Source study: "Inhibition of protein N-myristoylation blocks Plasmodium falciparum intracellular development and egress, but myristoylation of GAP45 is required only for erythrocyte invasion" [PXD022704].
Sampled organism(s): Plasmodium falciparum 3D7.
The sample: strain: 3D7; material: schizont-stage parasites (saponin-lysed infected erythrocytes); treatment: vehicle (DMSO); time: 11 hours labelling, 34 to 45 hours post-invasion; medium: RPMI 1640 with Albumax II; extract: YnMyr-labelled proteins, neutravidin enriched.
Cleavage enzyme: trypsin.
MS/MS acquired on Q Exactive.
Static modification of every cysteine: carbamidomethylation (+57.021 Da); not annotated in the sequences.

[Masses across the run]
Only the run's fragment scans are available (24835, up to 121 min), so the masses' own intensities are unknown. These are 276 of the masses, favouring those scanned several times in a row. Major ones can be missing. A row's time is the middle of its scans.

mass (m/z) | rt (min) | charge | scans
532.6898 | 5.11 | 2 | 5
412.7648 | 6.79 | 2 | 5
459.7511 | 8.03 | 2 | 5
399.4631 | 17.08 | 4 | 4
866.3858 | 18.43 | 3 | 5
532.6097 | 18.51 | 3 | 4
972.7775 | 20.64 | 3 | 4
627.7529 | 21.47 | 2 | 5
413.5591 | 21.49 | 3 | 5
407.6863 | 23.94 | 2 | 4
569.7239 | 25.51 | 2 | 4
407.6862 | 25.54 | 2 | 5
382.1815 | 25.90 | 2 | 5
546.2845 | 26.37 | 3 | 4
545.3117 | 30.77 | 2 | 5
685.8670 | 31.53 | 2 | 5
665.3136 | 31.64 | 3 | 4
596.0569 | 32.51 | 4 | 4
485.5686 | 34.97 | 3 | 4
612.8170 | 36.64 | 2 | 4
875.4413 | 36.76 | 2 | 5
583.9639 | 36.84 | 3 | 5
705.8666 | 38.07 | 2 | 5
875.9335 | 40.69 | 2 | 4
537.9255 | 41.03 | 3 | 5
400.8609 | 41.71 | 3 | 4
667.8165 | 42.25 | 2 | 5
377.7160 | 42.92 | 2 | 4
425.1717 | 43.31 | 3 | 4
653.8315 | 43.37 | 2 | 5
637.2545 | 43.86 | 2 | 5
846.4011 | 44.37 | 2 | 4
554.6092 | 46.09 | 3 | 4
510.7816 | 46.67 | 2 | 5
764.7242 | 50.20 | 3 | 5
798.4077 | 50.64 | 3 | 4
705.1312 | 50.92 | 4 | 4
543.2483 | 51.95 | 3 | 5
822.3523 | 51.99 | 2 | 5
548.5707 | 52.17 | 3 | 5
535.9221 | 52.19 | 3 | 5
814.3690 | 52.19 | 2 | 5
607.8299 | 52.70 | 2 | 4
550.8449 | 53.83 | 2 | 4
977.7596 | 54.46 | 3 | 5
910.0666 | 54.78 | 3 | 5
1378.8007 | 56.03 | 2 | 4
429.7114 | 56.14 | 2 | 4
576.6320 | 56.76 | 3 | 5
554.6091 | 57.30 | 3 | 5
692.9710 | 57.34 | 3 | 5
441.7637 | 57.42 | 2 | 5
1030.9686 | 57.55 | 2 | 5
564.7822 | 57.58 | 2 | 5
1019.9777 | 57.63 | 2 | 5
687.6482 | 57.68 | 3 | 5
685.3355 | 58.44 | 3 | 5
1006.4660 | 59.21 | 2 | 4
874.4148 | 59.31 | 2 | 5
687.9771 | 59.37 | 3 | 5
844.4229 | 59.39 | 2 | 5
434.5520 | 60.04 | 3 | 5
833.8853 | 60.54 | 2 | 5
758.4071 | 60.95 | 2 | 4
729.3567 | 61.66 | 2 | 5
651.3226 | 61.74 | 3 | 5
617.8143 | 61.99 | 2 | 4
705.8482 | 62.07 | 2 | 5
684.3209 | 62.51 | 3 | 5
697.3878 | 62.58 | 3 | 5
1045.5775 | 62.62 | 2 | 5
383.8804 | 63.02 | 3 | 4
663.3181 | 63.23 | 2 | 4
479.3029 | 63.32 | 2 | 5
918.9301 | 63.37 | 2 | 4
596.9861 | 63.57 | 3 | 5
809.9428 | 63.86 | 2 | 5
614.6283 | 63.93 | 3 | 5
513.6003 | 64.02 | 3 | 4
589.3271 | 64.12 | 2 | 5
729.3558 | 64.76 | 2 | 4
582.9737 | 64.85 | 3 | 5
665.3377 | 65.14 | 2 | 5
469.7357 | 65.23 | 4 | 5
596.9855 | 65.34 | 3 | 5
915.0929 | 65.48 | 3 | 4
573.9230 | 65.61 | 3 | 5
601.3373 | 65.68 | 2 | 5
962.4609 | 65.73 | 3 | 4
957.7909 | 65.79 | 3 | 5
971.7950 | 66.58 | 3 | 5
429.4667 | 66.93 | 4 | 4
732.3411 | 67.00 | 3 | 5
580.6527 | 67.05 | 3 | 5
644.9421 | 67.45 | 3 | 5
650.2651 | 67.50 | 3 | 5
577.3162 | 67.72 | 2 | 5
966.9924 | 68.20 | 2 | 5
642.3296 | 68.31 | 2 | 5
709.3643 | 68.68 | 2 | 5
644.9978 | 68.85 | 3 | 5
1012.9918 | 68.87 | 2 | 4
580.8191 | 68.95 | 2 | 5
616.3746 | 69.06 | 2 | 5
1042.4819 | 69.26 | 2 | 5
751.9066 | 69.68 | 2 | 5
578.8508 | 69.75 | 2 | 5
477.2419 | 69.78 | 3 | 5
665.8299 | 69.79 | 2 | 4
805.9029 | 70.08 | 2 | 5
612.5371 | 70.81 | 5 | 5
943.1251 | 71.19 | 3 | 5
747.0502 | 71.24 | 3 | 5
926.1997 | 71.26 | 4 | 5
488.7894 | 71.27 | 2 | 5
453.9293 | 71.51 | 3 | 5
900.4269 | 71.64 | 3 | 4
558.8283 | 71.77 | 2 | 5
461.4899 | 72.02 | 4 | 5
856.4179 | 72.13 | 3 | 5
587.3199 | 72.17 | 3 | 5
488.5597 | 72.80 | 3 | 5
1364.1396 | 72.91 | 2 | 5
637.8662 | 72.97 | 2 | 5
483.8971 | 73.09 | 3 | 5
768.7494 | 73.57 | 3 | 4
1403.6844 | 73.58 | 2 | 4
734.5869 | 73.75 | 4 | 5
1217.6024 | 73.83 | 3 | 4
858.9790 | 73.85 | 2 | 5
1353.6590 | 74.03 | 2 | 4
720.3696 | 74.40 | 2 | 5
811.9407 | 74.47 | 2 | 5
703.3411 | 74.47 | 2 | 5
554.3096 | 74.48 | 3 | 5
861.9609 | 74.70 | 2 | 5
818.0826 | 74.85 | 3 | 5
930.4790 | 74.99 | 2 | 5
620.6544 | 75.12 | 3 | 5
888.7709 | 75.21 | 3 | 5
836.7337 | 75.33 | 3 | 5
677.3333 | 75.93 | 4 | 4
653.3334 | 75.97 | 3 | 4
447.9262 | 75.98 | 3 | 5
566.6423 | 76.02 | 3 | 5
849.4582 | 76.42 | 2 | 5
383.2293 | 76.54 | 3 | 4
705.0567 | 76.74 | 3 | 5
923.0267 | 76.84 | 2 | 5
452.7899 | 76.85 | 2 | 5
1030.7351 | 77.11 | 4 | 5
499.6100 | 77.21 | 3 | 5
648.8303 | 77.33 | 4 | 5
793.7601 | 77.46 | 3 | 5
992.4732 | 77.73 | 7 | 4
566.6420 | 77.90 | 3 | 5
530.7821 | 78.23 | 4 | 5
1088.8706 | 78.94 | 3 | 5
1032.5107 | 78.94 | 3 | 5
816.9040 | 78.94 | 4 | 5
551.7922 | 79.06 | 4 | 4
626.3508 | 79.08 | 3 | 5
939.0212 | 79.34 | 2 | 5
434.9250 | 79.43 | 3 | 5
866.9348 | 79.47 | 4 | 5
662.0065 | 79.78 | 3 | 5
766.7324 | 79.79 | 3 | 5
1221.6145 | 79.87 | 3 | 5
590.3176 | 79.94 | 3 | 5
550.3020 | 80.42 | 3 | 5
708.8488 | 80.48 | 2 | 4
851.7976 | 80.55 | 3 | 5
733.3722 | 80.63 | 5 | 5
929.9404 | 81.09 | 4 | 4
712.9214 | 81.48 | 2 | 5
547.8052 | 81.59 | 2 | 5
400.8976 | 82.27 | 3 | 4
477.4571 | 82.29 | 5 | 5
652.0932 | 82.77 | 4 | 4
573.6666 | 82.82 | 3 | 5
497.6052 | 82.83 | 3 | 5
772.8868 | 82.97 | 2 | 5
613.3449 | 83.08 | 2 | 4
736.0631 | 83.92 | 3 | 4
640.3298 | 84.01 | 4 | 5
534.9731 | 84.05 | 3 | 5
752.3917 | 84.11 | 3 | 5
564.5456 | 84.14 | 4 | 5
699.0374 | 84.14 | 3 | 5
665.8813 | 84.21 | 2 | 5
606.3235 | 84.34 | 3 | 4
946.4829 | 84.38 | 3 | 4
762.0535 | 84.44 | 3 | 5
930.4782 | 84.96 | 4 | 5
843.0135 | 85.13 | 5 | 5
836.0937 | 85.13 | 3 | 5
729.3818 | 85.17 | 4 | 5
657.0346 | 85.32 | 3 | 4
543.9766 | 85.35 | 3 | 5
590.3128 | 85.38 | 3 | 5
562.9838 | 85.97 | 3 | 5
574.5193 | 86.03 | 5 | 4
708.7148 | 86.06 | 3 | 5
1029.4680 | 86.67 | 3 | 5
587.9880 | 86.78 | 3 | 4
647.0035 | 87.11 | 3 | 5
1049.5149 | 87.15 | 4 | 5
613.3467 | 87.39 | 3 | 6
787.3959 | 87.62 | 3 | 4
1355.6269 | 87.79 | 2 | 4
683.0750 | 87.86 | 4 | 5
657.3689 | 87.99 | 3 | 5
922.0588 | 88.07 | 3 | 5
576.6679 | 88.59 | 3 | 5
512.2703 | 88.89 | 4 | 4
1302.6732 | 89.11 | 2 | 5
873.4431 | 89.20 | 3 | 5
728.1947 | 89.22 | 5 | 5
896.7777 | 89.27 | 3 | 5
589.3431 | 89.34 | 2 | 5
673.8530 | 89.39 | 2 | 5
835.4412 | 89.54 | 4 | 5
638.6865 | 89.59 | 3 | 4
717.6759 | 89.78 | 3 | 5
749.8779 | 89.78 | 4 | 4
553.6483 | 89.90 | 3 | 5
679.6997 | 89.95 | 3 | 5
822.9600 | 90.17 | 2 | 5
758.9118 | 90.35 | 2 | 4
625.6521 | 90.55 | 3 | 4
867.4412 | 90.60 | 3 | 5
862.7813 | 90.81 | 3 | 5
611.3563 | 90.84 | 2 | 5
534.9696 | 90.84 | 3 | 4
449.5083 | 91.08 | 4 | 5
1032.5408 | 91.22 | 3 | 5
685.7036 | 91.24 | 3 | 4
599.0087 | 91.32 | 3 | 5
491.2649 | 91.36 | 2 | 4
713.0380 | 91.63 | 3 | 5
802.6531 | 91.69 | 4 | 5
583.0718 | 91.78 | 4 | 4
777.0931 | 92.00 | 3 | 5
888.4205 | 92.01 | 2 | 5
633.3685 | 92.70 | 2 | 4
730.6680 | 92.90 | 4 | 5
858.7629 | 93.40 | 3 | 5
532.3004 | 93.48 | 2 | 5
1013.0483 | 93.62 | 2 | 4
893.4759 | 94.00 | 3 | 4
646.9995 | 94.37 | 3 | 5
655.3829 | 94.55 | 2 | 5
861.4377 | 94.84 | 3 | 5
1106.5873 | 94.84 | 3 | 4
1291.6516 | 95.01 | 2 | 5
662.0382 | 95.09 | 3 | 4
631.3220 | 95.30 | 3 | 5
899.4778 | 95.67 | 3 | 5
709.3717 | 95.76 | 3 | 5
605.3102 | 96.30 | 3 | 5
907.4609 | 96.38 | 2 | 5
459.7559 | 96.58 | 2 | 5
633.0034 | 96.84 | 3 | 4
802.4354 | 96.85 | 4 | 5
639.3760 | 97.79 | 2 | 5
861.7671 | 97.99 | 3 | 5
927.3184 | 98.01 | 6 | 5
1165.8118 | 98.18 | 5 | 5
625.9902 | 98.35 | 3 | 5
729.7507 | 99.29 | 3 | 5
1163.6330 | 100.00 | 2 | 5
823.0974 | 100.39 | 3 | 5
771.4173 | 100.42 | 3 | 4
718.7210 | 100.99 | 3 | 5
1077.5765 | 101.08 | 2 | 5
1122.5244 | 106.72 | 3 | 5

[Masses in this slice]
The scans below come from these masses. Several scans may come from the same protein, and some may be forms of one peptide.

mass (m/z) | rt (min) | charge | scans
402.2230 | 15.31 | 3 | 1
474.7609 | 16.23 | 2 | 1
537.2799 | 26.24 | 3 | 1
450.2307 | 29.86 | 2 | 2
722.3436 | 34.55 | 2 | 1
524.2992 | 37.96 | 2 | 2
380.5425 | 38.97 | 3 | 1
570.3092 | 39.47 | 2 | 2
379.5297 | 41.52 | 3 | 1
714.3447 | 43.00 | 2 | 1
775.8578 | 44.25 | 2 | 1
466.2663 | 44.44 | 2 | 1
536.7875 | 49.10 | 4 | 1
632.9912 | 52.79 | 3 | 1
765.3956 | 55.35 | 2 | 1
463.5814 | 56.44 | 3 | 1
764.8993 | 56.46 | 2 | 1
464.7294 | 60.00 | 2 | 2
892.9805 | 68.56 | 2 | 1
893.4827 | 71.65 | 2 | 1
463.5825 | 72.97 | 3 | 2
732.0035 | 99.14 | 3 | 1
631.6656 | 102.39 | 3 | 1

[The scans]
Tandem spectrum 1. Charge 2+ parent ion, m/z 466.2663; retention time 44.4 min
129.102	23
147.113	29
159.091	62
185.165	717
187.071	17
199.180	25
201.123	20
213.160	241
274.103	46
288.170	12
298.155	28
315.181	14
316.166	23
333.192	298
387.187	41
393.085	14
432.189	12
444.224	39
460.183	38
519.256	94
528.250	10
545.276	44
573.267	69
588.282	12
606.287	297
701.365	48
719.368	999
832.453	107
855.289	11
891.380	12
Peak assignments: {"y6": 719.368, "a2": 185.165, "y2": 333.192, "y5": 606.287, "b2": 213.160, "y7": 832.453, "y4": 519.256, "immonium W": 159.091, "y6-H2O": 701.365, "internal SGE": 274.103, "internal LSGE": 387.187, "y3-H2O": 444.224, "internal SGEW": 460.183, "y1": 147.113, "y2-NH3": 316.166, "y1-H2O": 129.102, "internal LS": 201.123, "internal GE": 187.071, "y2-H2O": 315.181, "y5-H2O": 588.282}
Proposed sequence: VILSGEWK
Estimated probability: 0.99
Protein: Phosphatidylserine decarboxylase proenzyme (Q9GPP8)

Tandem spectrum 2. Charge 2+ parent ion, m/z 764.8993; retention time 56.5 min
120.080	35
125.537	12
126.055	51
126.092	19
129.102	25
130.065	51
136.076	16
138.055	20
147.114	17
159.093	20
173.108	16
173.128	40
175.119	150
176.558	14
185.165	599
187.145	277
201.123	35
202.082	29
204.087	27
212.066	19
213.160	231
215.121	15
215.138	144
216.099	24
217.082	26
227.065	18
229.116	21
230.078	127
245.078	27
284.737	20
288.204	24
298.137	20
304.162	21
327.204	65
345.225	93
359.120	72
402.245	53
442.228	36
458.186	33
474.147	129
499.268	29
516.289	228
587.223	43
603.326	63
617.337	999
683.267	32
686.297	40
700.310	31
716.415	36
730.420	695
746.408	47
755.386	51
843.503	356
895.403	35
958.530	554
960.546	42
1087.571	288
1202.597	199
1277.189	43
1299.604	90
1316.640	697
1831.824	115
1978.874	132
Peak assignments: {"y5": 617.337, "y11": 1316.640, "y6": 730.420, "a2": 185.165, "y8": 958.530, "y7": 843.503, "y9": 1087.571, "internal LT-CO": 187.145, "b2": 213.160, "y4": 516.289, "y10": 1202.597, "y1": 175.119, "internal LT": 215.138, "internal NDED": 474.147, "internal ND": 230.078, "y11-NH3": 1299.604, "internal NDE": 359.120, "b3": 327.204, "y3": 402.245, "b6": 686.297, "b4": 442.228, "internal DL-CO": 201.123, "internal VNDE": 458.186, "internal ND-CO": 202.082, "internal DE": 245.078, "internal DE-CO": 217.082, "internal TN": 216.099, "y2": 288.204, "internal DL": 229.116, "internal DE-H2O": 227.065}
Proposed sequence: IVNDEDLLTNNLR
Estimated probability: 0.99
Protein: Phosphatidylserine decarboxylase proenzyme (Q9GPP8)

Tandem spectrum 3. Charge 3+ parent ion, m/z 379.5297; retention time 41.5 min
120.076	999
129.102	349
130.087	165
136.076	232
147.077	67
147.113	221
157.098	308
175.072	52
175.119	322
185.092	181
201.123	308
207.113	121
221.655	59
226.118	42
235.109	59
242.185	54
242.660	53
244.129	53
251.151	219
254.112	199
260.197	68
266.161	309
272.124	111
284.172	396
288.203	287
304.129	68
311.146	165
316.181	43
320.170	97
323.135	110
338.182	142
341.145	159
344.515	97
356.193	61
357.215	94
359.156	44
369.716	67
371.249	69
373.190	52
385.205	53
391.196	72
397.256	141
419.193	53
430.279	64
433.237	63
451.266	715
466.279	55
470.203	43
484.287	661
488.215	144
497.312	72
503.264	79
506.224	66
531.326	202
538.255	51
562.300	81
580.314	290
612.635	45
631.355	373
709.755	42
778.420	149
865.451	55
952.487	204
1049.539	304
Peak assignments: {"y4": 484.287, "y2": 284.172, "y5": 631.355, "y1-H2O": 129.102, "y2-H2O": 266.161, "a2": 157.098, "y9": 1049.539, "y1": 147.113, "y8": 952.487, "b3-H2O": 254.112, "b2": 185.092, "y1-NH3": 130.087, "b4-H2O": 341.145, "y6": 778.420, "b5-H2O": 488.215, "internal SLH": 338.182, "y3": 397.256, "b3": 272.124, "internal SLH-H2O": 320.170, "b5": 506.224, "y7++": 433.237, "y7": 865.451, "y4-H2O": 466.279, "internal PSSF": 419.193, "a3": 244.129, "b4": 359.156, "y5++": 316.181}
Proposed sequence: SPSSFFSLHK
Estimated probability: 0.99
Protein: Phosphatidylserine decarboxylase proenzyme (Q9GPP8)

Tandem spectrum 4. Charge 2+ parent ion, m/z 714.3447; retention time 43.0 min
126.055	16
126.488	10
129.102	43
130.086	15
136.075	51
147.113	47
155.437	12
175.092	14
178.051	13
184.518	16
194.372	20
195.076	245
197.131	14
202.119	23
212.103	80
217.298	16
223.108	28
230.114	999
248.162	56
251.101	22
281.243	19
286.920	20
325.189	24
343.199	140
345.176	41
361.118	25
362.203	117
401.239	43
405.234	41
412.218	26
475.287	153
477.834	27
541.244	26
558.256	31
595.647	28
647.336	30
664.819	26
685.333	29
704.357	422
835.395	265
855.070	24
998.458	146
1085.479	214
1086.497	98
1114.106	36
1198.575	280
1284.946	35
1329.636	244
Peak assignments: {"b2": 230.114, "y7": 704.357, "y11": 1198.575, "y8": 835.395, "y4": 475.287, "y9": 998.458, "b3": 343.199, "y3": 362.203, "b2-H2O": 212.103, "y2": 248.162, "immonium Y": 136.075, "y1": 147.113, "y1-H2O": 129.102, "y3-NH3": 345.176, "y6": 647.336, "internal SY-CO": 223.108, "b4-H2O": 412.218, "internal MGGD": 361.118, "b3-H2O": 325.189, "a2": 202.119, "internal SY": 251.101, "y1-NH3": 130.086}
Proposed sequence: TQLSYMGGDINTK
Estimated probability: 0.99
Protein: Phosphatidylserine decarboxylase proenzyme (Q9GPP8)

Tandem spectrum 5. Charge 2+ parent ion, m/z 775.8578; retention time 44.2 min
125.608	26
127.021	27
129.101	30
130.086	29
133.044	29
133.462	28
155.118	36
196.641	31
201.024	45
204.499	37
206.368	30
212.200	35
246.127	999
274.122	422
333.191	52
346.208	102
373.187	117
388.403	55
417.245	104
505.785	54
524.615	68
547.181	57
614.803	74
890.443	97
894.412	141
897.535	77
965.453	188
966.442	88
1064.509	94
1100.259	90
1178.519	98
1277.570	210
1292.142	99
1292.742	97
Peak assignments: {"a2": 246.127, "b2": 274.122, "b3": 373.187, "y4": 417.245, "y3": 346.208, "y10": 1178.519, "y8": 890.443, "y1-H2O": 129.101, "y1-NH3": 130.086, "a1": 133.044}
Proposed sequence: CIVCQDMNIAAQK
Estimated probability: 0.75
Protein: Succinate--CoA ligase [ADP-forming] subunit beta, mitochondrial (PF3D7_1431600, Q8ILE9), if the peptide is right

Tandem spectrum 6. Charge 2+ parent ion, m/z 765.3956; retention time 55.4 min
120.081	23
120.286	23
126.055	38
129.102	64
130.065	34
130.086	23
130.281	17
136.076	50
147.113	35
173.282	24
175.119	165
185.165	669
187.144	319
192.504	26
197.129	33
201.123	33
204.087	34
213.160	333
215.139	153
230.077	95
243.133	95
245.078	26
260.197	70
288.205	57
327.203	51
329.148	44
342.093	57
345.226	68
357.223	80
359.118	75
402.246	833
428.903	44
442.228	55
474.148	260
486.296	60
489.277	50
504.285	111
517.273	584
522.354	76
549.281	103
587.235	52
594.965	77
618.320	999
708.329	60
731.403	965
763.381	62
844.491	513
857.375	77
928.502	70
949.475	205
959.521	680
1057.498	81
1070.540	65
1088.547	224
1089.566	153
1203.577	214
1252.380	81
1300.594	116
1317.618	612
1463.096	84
Relative to scan 2, the neutral mass is about 0.99 Da heavier. Recurring here: scan 2's b2, b3, b4, y1, y2 and y3. Moved by the same mass: scan 2's y4 to 517.273, y5 to 618.320, y6 to 731.403, y7 to 844.491, y8 to 959.521.
Peak assignments: {"y5": 618.320, "y6": 731.403, "y3": 402.246, "y8": 959.521, "a2": 185.165, "y11": 1317.618, "y4": 517.273, "y7": 844.491, "b2": 213.160, "internal LT-CO": 187.144, "internal NDED": 474.148, "y9": 1088.547, "y10": 1203.577, "y1": 175.119, "internal LT": 215.139, "y11-NH3": 1300.594, "internal ND": 230.077, "internal NDE": 359.118, "y9-H2O": 1070.540, "y2": 288.205, "b4": 442.228, "b3": 327.203, "internal VND": 329.148, "internal LT-H2O": 197.129, "internal DE": 245.078}
Proposed sequence: IVNDEDLLTN(deam)NLR
Estimated probability: 0.98
Protein: Phosphatidylserine decarboxylase proenzyme (Q9GPP8)

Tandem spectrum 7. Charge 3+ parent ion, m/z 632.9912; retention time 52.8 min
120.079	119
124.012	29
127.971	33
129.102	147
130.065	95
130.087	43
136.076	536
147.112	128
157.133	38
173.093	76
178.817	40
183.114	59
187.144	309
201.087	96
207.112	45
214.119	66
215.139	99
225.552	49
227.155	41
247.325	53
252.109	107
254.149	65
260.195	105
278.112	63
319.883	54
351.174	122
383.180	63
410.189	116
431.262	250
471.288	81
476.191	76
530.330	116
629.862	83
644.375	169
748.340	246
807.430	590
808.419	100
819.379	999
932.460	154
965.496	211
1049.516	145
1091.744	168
Peak assignments: {"b8": 819.379, "y7": 807.430, "immonium Y": 136.076, "y4": 431.262, "b7": 748.340, "y9": 965.496, "y6": 644.375, "b9": 932.460, "y1-H2O": 129.102, "y1": 147.112, "b4": 351.174, "b8++": 410.189, "y5": 530.330, "b3": 252.109, "y2": 260.195, "internal NV": 214.119, "internal YN": 278.112, "y1-NH3": 130.087}
Proposed sequence: GGHVYYAAISAYNVGNIK
Estimated probability: 0.99
Protein: Phosphatidylserine decarboxylase proenzyme (Q9GPP8)

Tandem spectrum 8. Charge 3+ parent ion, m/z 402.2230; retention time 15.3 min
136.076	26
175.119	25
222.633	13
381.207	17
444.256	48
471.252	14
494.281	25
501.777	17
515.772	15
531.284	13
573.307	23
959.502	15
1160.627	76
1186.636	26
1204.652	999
Peak assignments: {"prec": 1204.652, "y4": 444.256, "immonium Y": 136.076, "y1": 175.119, "b4-NH3": 494.281, "b6++": 381.207, "b9++": 515.772, "b8": 959.502, "b8-H2O++": 471.252, "y4++": 222.633, "y5": 531.284}
Proposed sequence: RRPTYSPTAR
Estimated probability: 0.90
Protein: Acylated pleckstrin-homology domain-containing protein, putative (PF3D7_0414600, Q8I1U2)

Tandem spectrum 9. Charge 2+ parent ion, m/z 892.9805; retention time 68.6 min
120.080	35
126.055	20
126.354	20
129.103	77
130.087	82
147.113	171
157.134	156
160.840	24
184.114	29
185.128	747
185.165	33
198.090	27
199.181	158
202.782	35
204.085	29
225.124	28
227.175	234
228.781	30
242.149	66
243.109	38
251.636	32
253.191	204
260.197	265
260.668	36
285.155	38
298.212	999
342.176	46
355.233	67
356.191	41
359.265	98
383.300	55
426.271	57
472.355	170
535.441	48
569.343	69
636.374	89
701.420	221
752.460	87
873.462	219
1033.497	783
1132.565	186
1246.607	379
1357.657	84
Peak assignments: {"b3": 298.212, "y9": 1033.497, "b2": 185.128, "y11": 1246.607, "y2": 260.197, "internal LL": 227.175, "y6": 701.420, "y8": 873.462, "y10": 1132.565, "y1": 147.113, "internal LL-CO": 199.181, "a2": 157.134, "y3": 359.265, "b6-NH3": 636.374, "b7": 752.460, "y1-NH3": 130.087, "y1-H2O": 129.103, "internal LLQ": 355.233, "internal LQ": 242.149, "internal QNV": 342.176, "internal LQN": 356.191, "internal QN": 243.109}
Proposed sequence: ALLLQNVCGDNDLVIK
Estimated probability: 0.99
Protein: Succinate--CoA ligase [ADP-forming] subunit beta, mitochondrial (PF3D7_1431600, Q8ILE9)

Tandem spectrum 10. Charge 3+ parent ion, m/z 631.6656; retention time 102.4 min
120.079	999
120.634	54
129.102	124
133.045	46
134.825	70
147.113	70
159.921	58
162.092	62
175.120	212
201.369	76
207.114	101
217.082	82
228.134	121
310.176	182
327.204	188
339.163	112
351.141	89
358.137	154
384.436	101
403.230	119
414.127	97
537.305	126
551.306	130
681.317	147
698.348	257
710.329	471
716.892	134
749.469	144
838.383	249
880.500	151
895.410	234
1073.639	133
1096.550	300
Peak assignments: {"b6": 698.348, "internal NIV": 327.204, "y2": 310.176, "b3": 358.137, "y7": 880.500, "b6-NH3": 681.317, "y4": 537.305, "y1-H2O": 129.102, "y1": 147.113}
Proposed sequence: NDQLNIVTDMIVNLYK
Estimated probability: 0.99
Protein: Succinate--CoA ligase [ADP-forming] subunit beta, mitochondrial (PF3D7_1431600, Q8ILE9)

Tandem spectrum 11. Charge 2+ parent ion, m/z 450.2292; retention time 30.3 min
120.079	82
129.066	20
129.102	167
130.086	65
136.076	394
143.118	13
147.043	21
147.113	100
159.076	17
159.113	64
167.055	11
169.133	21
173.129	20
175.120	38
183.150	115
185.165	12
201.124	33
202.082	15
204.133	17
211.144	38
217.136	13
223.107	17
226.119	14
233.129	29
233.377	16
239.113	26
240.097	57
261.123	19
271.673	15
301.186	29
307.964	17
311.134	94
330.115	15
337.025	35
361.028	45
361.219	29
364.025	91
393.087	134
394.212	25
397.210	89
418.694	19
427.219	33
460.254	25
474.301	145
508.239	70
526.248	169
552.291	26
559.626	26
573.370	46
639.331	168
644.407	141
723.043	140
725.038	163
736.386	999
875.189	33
Peak assignments: {"y6": 736.386, "immonium Y": 136.076, "y4": 526.248, "y5": 639.331, "y1-H2O": 129.102, "internal PI-CO": 183.150, "y1": 147.113, "y3": 397.210, "y4-H2O": 508.239, "y1-NH3": 130.086, "internal PI": 211.144, "internal PIES": 427.219, "a2": 233.129, "b2": 261.123}
Proposed sequence: YPIESYK
Estimated probability: 0.98
Protein: Phosphatidylserine decarboxylase proenzyme (Q9GPP8)

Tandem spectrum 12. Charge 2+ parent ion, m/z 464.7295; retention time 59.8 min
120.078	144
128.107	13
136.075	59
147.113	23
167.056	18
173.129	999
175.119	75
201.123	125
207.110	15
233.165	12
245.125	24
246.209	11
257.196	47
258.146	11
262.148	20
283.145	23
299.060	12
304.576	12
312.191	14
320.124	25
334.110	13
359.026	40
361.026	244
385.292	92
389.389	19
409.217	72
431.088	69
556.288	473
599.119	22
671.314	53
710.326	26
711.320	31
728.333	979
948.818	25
Peak assignments: {"a2": 173.129, "y6": 728.333, "y4": 556.288, "immonium F": 120.078, "b2": 201.123, "y1": 175.119, "y3": 409.217, "y5": 671.314, "y6-NH3": 711.320, "y6-H2O": 710.326, "internal GDF": 320.124, "y2-NH3": 245.125, "y2": 262.148, "b3": 258.146}
Proposed sequence: SLGDFFSR
Estimated probability: 0.99
Protein: Phosphatidylserine decarboxylase proenzyme (Q9GPP8)

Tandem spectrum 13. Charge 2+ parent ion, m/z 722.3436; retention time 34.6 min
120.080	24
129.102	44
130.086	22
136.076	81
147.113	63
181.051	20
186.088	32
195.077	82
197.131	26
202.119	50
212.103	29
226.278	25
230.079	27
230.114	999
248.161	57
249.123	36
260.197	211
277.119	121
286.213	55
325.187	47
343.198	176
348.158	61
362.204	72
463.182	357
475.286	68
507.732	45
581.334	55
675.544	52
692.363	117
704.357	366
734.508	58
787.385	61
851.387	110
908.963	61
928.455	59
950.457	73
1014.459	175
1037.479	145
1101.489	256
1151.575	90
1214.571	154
Compared with scan 4, the neutral mass is about 16.00 Da heavier. Shared peaks include that scan's b2, b3, y1, y2, y3, y4 and y7. Moved by the same mass: that scan's y8 to 851.387, y9 to 1014.459, y11 to 1214.571.
Peak assignments: {"b2": 230.114, "y7": 704.357, "y10": 1101.489, "b3": 343.198, "y9": 1014.459, "y11": 1214.571, "y8": 851.387, "immonium Y": 136.076, "y9-CH4SO": 950.457, "y3": 362.204, "y4": 475.286, "y1": 147.113, "y2": 248.161, "a2": 202.119, "b3-H2O": 325.187, "y9++": 507.732, "y1-H2O": 129.102, "b2-H2O": 212.103, "internal GGD": 230.079, "y1-NH3": 130.086}
Proposed sequence: TQLSYM(ox)GGDINTK
Estimated probability: 0.99
Protein: Phosphatidylserine decarboxylase proenzyme (Q9GPP8)

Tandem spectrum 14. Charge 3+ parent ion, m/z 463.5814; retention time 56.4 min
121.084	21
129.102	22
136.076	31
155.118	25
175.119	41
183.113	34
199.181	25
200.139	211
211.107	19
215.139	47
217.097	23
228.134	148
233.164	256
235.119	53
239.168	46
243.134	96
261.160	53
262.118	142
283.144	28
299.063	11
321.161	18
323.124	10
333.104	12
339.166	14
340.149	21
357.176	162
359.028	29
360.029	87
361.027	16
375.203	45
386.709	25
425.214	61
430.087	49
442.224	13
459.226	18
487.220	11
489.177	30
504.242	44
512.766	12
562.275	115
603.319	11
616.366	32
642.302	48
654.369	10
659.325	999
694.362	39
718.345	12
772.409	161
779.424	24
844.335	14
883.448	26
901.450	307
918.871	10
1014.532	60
Peak assignments: {"y5": 659.325, "y7": 901.450, "a2": 233.164, "internal NI-CO": 200.139, "internal NIE": 357.176, "y6": 772.409, "internal NI": 228.134, "internal FN": 262.118, "y4": 562.275, "internal IE": 243.134, "y3": 425.214, "y8": 1014.532, "internal PH": 235.119, "b2": 261.160, "y5-NH3": 642.302, "internal IE-CO": 215.139, "b3": 375.203, "internal FNIE": 504.242, "y1": 175.119, "immonium Y": 136.076, "y7-H2O": 883.448, "y6++": 386.709, "internal NIE-H2O": 339.166, "y7-H2O++": 442.224}
Proposed sequence: IFNIEIPHSYR
Estimated probability: 0.99
Protein: a variant or close relative of Phosphatidylserine decarboxylase proenzyme (Q9GPP8)

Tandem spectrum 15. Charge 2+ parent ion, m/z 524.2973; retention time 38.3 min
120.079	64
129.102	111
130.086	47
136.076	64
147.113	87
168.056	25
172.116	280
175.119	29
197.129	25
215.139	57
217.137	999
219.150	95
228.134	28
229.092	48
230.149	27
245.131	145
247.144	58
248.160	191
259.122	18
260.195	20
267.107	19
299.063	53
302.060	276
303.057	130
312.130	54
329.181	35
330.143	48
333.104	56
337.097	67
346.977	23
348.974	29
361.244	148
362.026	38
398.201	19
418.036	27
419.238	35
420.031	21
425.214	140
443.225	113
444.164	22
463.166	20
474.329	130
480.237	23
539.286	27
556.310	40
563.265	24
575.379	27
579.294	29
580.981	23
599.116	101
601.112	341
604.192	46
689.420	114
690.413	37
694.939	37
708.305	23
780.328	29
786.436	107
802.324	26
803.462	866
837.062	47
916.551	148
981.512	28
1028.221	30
Peak assignments: {"a2": 217.137, "y7": 803.462, "y2": 248.160, "y8": 916.551, "y3": 361.244, "b2": 245.131, "y4": 474.329, "y6": 689.420, "internal LNNT": 443.225, "y1-H2O": 129.102, "y7-NH3": 786.436, "y1": 147.113, "internal TL": 215.139, "internal NNT-H2O": 312.130, "internal NNT": 330.143, "internal NN": 229.092, "y1-NH3": 130.086, "internal NTL": 329.181, "internal LN": 228.134, "y2-H2O": 230.149, "y5": 575.379, "internal TL-H2O": 197.129}
Proposed sequence: MLNNTLITK
Estimated probability: 0.99
Protein: Succinate--CoA ligase [ADP-forming] subunit beta, mitochondrial (PF3D7_1431600, Q8ILE9)

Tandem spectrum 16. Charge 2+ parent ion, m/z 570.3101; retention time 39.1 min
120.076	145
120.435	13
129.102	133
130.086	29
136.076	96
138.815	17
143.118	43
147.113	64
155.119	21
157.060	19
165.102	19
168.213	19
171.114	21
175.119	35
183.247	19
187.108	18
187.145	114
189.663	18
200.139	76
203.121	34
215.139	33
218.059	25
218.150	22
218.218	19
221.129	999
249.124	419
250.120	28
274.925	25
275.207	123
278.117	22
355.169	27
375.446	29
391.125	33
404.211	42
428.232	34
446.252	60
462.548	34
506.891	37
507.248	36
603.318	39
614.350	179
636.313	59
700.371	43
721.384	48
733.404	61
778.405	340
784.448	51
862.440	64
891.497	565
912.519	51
Peak assignments: {"a2": 221.129, "y8": 891.497, "b2": 249.124, "y7": 778.405, "y1-H2O": 129.102, "y2": 275.207, "y1": 147.113, "y8++": 446.252, "y6": 721.384, "internal LG-CO": 143.118, "internal GSDM": 391.125, "y1-NH3": 130.086, "internal LG": 171.114}
Proposed sequence: TFLGSDMIKK
Estimated probability: 0.98
Protein: Phosphatidylserine decarboxylase proenzyme (Q9GPP8)

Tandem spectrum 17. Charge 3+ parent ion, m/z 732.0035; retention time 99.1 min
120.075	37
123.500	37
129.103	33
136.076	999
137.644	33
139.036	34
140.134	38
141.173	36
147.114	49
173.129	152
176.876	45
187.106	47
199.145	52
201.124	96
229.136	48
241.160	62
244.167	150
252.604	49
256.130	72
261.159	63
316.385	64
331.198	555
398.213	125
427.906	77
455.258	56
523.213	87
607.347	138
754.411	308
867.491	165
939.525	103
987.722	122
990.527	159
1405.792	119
Peak assignments: {"immonium Y": 136.076, "y3": 331.198, "y6": 754.411, "y7": 867.491, "internal LS-CO": 173.129, "y2": 244.167, "y5": 607.347, "internal LS": 201.124, "internal IF": 261.159, "y1": 147.114, "y1-H2O": 129.103}
Proposed sequence: YNDDSTSFYYAIFYLSPK
Estimated probability: 0.90
Protein: Phosphatidylserine decarboxylase proenzyme (Q9GPP8)

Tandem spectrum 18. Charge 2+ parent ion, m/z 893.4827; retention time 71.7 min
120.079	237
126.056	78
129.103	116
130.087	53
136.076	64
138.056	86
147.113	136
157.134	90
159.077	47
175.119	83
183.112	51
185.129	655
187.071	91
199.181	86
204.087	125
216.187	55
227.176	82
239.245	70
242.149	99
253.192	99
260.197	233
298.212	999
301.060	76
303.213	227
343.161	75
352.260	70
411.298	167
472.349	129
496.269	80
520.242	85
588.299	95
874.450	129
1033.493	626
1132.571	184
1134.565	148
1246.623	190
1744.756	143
Peak assignments: {"b3": 298.212, "b2": 185.129, "y9": 1033.493, "y2": 260.197, "y11": 1246.623, "y10": 1132.571, "b4": 411.298, "y1": 147.113, "y4": 472.349, "y1-H2O": 129.103, "internal LQ": 242.149, "a2": 157.134, "internal LL-CO": 199.181, "internal LL": 227.176, "internal NDL": 343.161, "y1-NH3": 130.087}
Proposed sequence: ALLLQNVCGDNDLVIK at M+1
Estimated probability: 0.99
Protein: Succinate--CoA ligase [ADP-forming] subunit beta, mitochondrial (PF3D7_1431600, Q8ILE9)

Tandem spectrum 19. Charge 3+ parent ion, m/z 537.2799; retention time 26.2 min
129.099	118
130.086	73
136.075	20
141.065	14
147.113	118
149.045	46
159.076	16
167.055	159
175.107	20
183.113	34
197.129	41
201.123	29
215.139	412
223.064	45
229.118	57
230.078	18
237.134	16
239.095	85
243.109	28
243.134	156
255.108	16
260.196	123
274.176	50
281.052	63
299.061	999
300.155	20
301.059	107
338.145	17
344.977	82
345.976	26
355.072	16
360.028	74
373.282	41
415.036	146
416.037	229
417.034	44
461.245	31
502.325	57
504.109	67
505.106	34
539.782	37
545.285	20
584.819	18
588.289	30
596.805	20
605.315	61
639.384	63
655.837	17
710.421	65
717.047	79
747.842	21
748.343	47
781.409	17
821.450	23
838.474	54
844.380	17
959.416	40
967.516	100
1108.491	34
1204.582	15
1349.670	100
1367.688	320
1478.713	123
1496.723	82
Peak assignments: {"a2": 215.139, "y12": 1367.688, "b2": 243.134, "y13-H2O": 1478.713, "y2": 260.196, "y1": 147.113, "y12-H2O": 1349.670, "y8": 967.516, "y13": 1496.723, "y1-NH3": 130.086, "y6": 710.421, "y5": 639.384, "y10++": 605.315, "y4": 502.325, "y7": 838.474, "y3": 373.282, "y9-NH3++": 539.782, "b10": 1108.491, "internal NQ": 243.109, "y7-NH3": 821.450, "y10-NH3++": 596.805, "b3": 300.155, "internal AHE": 338.145, "y11++": 655.837, "internal GT": 159.076, "internal GT-H2O": 141.065}
Proposed sequence: LEGTNQEQAHEIIK
Estimated probability: 0.99
Protein: Succinate--CoA ligase [ADP-forming] subunit beta, mitochondrial (PF3D7_1431600, Q8ILE9)

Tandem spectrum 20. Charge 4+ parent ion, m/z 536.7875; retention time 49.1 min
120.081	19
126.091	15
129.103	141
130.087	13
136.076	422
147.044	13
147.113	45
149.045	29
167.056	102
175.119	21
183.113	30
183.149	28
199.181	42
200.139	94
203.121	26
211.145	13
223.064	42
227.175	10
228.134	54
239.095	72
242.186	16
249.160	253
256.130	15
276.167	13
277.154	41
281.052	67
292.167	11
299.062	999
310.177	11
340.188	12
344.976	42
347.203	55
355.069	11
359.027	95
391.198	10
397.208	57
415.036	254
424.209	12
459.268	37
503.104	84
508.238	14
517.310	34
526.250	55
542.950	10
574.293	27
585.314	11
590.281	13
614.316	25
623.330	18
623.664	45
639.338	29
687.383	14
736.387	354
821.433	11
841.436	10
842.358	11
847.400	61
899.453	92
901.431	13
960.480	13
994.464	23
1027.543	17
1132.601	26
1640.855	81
Compared with scan 11, the neutral mass is about 1244.68 Da heavier. The peaks in common include scan 11's y1, y3, y4, y5 and y6.
Peak assignments: {"immonium Y": 136.076, "y6": 736.387, "a2": 249.160, "y1-H2O": 129.103, "y7": 899.453, "y13": 1640.855, "y3": 397.208, "y4": 526.250, "y1": 147.113, "b2": 277.154, "y5": 639.338, "y15+++": 623.330, "y8": 1027.543, "y4-H2O": 508.238, "y1-NH3": 130.087, "internal PIESY": 590.281, "internal PIE": 340.188, "y14+++": 585.314, "y2": 310.177, "y2-H2O": 292.167, "b3": 391.198}
Proposed sequence: YLNINKEEIKYPIESYK
Estimated probability: 0.99
Protein: Phosphatidylserine decarboxylase proenzyme (Q9GPP8)

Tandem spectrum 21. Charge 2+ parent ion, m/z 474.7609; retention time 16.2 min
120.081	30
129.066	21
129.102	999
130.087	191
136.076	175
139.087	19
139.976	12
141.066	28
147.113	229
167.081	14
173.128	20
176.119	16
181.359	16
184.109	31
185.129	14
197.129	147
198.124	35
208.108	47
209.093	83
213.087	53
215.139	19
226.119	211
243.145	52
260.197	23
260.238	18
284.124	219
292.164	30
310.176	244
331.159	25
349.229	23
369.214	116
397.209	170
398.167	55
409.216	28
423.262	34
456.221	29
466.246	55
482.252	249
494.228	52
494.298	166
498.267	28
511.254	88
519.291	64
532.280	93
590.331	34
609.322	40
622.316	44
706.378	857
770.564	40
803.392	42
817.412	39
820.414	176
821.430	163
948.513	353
Peak assignments: {"y1-H2O": 129.102, "y6": 706.378, "prec": 948.513, "y2": 310.176, "y1": 147.113, "internal PDA": 284.124, "b2-NH3": 226.119, "y1-NH3": 130.087, "y7": 820.414, "immonium Y": 136.076, "internal PDAI": 397.209, "y4": 494.298, "prec-NH3++": 466.246, "internal NPDA": 398.167, "internal PD": 213.087, "b2": 243.145, "b6-NH3": 622.316, "y7-NH3": 803.392, "y5": 609.322, "y3": 423.262, "y2-H2O": 292.164, "internal AI": 185.129}
Proposed sequence: KNPDAIYK
Estimated probability: 0.99
Protein: Succinate--CoA ligase [ADP-forming] subunit beta, mitochondrial (PF3D7_1431600, Q8ILE9)

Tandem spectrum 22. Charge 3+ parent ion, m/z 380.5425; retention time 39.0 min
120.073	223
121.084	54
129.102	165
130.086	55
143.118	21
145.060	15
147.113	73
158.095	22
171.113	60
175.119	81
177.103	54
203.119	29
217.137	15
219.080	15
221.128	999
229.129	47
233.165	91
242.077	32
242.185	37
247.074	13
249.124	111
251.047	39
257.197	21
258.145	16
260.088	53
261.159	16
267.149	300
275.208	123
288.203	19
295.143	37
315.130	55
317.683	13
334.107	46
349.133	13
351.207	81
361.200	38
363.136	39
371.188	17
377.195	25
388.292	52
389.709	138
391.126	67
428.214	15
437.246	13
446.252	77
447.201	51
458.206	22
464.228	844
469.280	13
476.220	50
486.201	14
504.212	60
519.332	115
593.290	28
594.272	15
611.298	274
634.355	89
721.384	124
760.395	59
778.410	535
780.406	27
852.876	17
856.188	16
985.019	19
The same neutral mass as scan 16, at another charge and at about the same time. Shared peaks include that scan's b2, y1, y2, y6, y7 and y8++.
Peak assignments: {"a2": 221.128, "y7": 778.410, "y1-H2O": 129.102, "y7++": 389.709, "y6": 721.384, "y2": 275.208, "y4": 519.332, "b2": 249.124, "internal FL-CO": 233.165, "y5": 634.355, "y8++": 446.252, "y1": 147.113, "internal GSDM": 391.126, "internal LG": 171.113, "y7-H2O": 760.395, "y1-NH3": 130.086, "internal GSD": 260.088, "y3": 388.292, "internal SDM": 334.107, "y6++": 361.200, "internal IK": 242.185, "internal GSD-H2O": 242.077, "internal LG-CO": 143.118, "y2-H2O": 257.197, "internal LGS": 258.145, "internal FL": 261.159, "internal GS": 145.060, "internal DM-CO": 219.080, "y5++": 317.683, "internal DM": 247.074, "y8-H2O++": 437.246}
Proposed sequence: TFLGSDMIKK
Estimated probability: 0.99
Protein: Phosphatidylserine decarboxylase proenzyme (Q9GPP8)

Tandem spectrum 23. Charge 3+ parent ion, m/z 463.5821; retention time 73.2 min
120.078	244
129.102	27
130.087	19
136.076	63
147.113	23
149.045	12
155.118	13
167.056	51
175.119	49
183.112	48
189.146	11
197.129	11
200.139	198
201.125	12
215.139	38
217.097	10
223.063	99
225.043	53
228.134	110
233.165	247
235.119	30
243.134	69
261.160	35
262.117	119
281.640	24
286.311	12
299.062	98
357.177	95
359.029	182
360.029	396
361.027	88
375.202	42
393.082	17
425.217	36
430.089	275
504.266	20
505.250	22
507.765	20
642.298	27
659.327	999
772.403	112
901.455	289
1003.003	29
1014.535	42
Same precursor as scan 14, but 17 min later. The peaks in common include that scan's b2, b3, y1, y3, y5, y6, y7 and y8.
Peak assignments: {"y5": 659.327, "y7": 901.455, "a2": 233.165, "immonium F": 120.078, "internal NI-CO": 200.139, "internal FN": 262.117, "y6": 772.403, "internal NI": 228.134, "internal NIE": 357.177, "internal IE": 243.134, "immonium Y": 136.076, "y1": 175.119, "b3": 375.202, "y8": 1014.535, "internal IE-CO": 215.139, "y3": 425.217, "b2": 261.160, "internal PH": 235.119, "y5-NH3": 642.298, "y4++": 281.640, "y8++": 507.765}
Proposed sequence: IFNIEIPHSYR
Estimated probability: 0.99
Protein: a variant or close relative of Phosphatidylserine decarboxylase proenzyme (Q9GPP8)

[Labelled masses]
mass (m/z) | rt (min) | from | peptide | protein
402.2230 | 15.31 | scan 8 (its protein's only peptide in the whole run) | RRPTYSPTAR | Acylated pleckstrin-homology domain-containing protein, putative (Q8I1U2) (rests on one peptide)
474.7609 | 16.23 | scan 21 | KNPDAIYK | Succinate--CoA ligase [ADP-forming] subunit beta, mitochondrial (Q8ILE9)
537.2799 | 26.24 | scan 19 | LEGTNQEQAHEIIK | Succinate--CoA ligase [ADP-forming] subunit beta, mitochondrial (Q8ILE9)
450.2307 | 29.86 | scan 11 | YPIESYK | Phosphatidylserine decarboxylase proenzyme (Q9GPP8)
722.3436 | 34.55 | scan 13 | TQLSYM(ox)GGDINTK | Phosphatidylserine decarboxylase proenzyme (Q9GPP8)
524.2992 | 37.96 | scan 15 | MLNNTLITK | Succinate--CoA ligase [ADP-forming] subunit beta, mitochondrial (Q8ILE9)
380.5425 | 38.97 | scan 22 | TFLGSDMIKK | Phosphatidylserine decarboxylase proenzyme (Q9GPP8)
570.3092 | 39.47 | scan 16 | TFLGSDMIKK | Phosphatidylserine decarboxylase proenzyme (Q9GPP8)
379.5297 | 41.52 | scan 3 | SPSSFFSLHK | Phosphatidylserine decarboxylase proenzyme (Q9GPP8)
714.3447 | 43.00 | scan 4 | TQLSYMGGDINTK | Phosphatidylserine decarboxylase proenzyme (Q9GPP8)
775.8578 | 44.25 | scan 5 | CIVCQDMNIAAQK (uncertain) | Succinate--CoA ligase [ADP-forming] subunit beta, mitochondrial (Q8ILE9), if the peptide is right
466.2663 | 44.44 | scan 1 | VILSGEWK | Phosphatidylserine decarboxylase proenzyme (Q9GPP8)
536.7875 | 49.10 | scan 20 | YLNINKEEIKYPIESYK | Phosphatidylserine decarboxylase proenzyme (Q9GPP8)
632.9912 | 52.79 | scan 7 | GGHVYYAAISAYNVGNIK | Phosphatidylserine decarboxylase proenzyme (Q9GPP8)
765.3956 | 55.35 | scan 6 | IVNDEDLLTN(deam)NLR | Phosphatidylserine decarboxylase proenzyme (Q9GPP8)
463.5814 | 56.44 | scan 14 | IFNIEIPHSYR | a variant or close relative of Phosphatidylserine decarboxylase proenzyme (Q9GPP8)
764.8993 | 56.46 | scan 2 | IVNDEDLLTNNLR | Phosphatidylserine decarboxylase proenzyme (Q9GPP8)
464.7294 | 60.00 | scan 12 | SLGDFFSR | Phosphatidylserine decarboxylase proenzyme (Q9GPP8)
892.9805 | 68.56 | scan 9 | ALLLQNVCGDNDLVIK | Succinate--CoA ligase [ADP-forming] subunit beta, mitochondrial (Q8ILE9)
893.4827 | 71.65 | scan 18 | ALLLQNVCGDNDLVIK at M+1 | Succinate--CoA ligase [ADP-forming] subunit beta, mitochondrial (Q8ILE9)
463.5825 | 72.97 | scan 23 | IFNIEIPHSYR | a variant or close relative of Phosphatidylserine decarboxylase proenzyme (Q9GPP8)
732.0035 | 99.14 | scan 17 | YNDDSTSFYYAIFYLSPK | Phosphatidylserine decarboxylase proenzyme (Q9GPP8)
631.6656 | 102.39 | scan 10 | NDQLNIVTDMIVNLYK | Succinate--CoA ligase [ADP-forming] subunit beta, mitochondrial (Q8ILE9)

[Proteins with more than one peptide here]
- Scans 1, 2, 3, 4, 6, 7, 11, 12, 13, 14, 16, 17, 20, 22 and 23: 11 peptides of Phosphatidylserine decarboxylase proenzyme (Q9GPP8) or of its close relatives.
- Scans 9, 10, 15, 18, 19 and 21: 5 peptides of Succinate--CoA ligase [ADP-forming] subunit beta, mitochondrial (PF3D7_1431600, Q8ILE9). These scans cover residues 84-99, 137-145, 200-207, 232-247 and 410-423 of its 462 residues. Scan 5 may belong here too.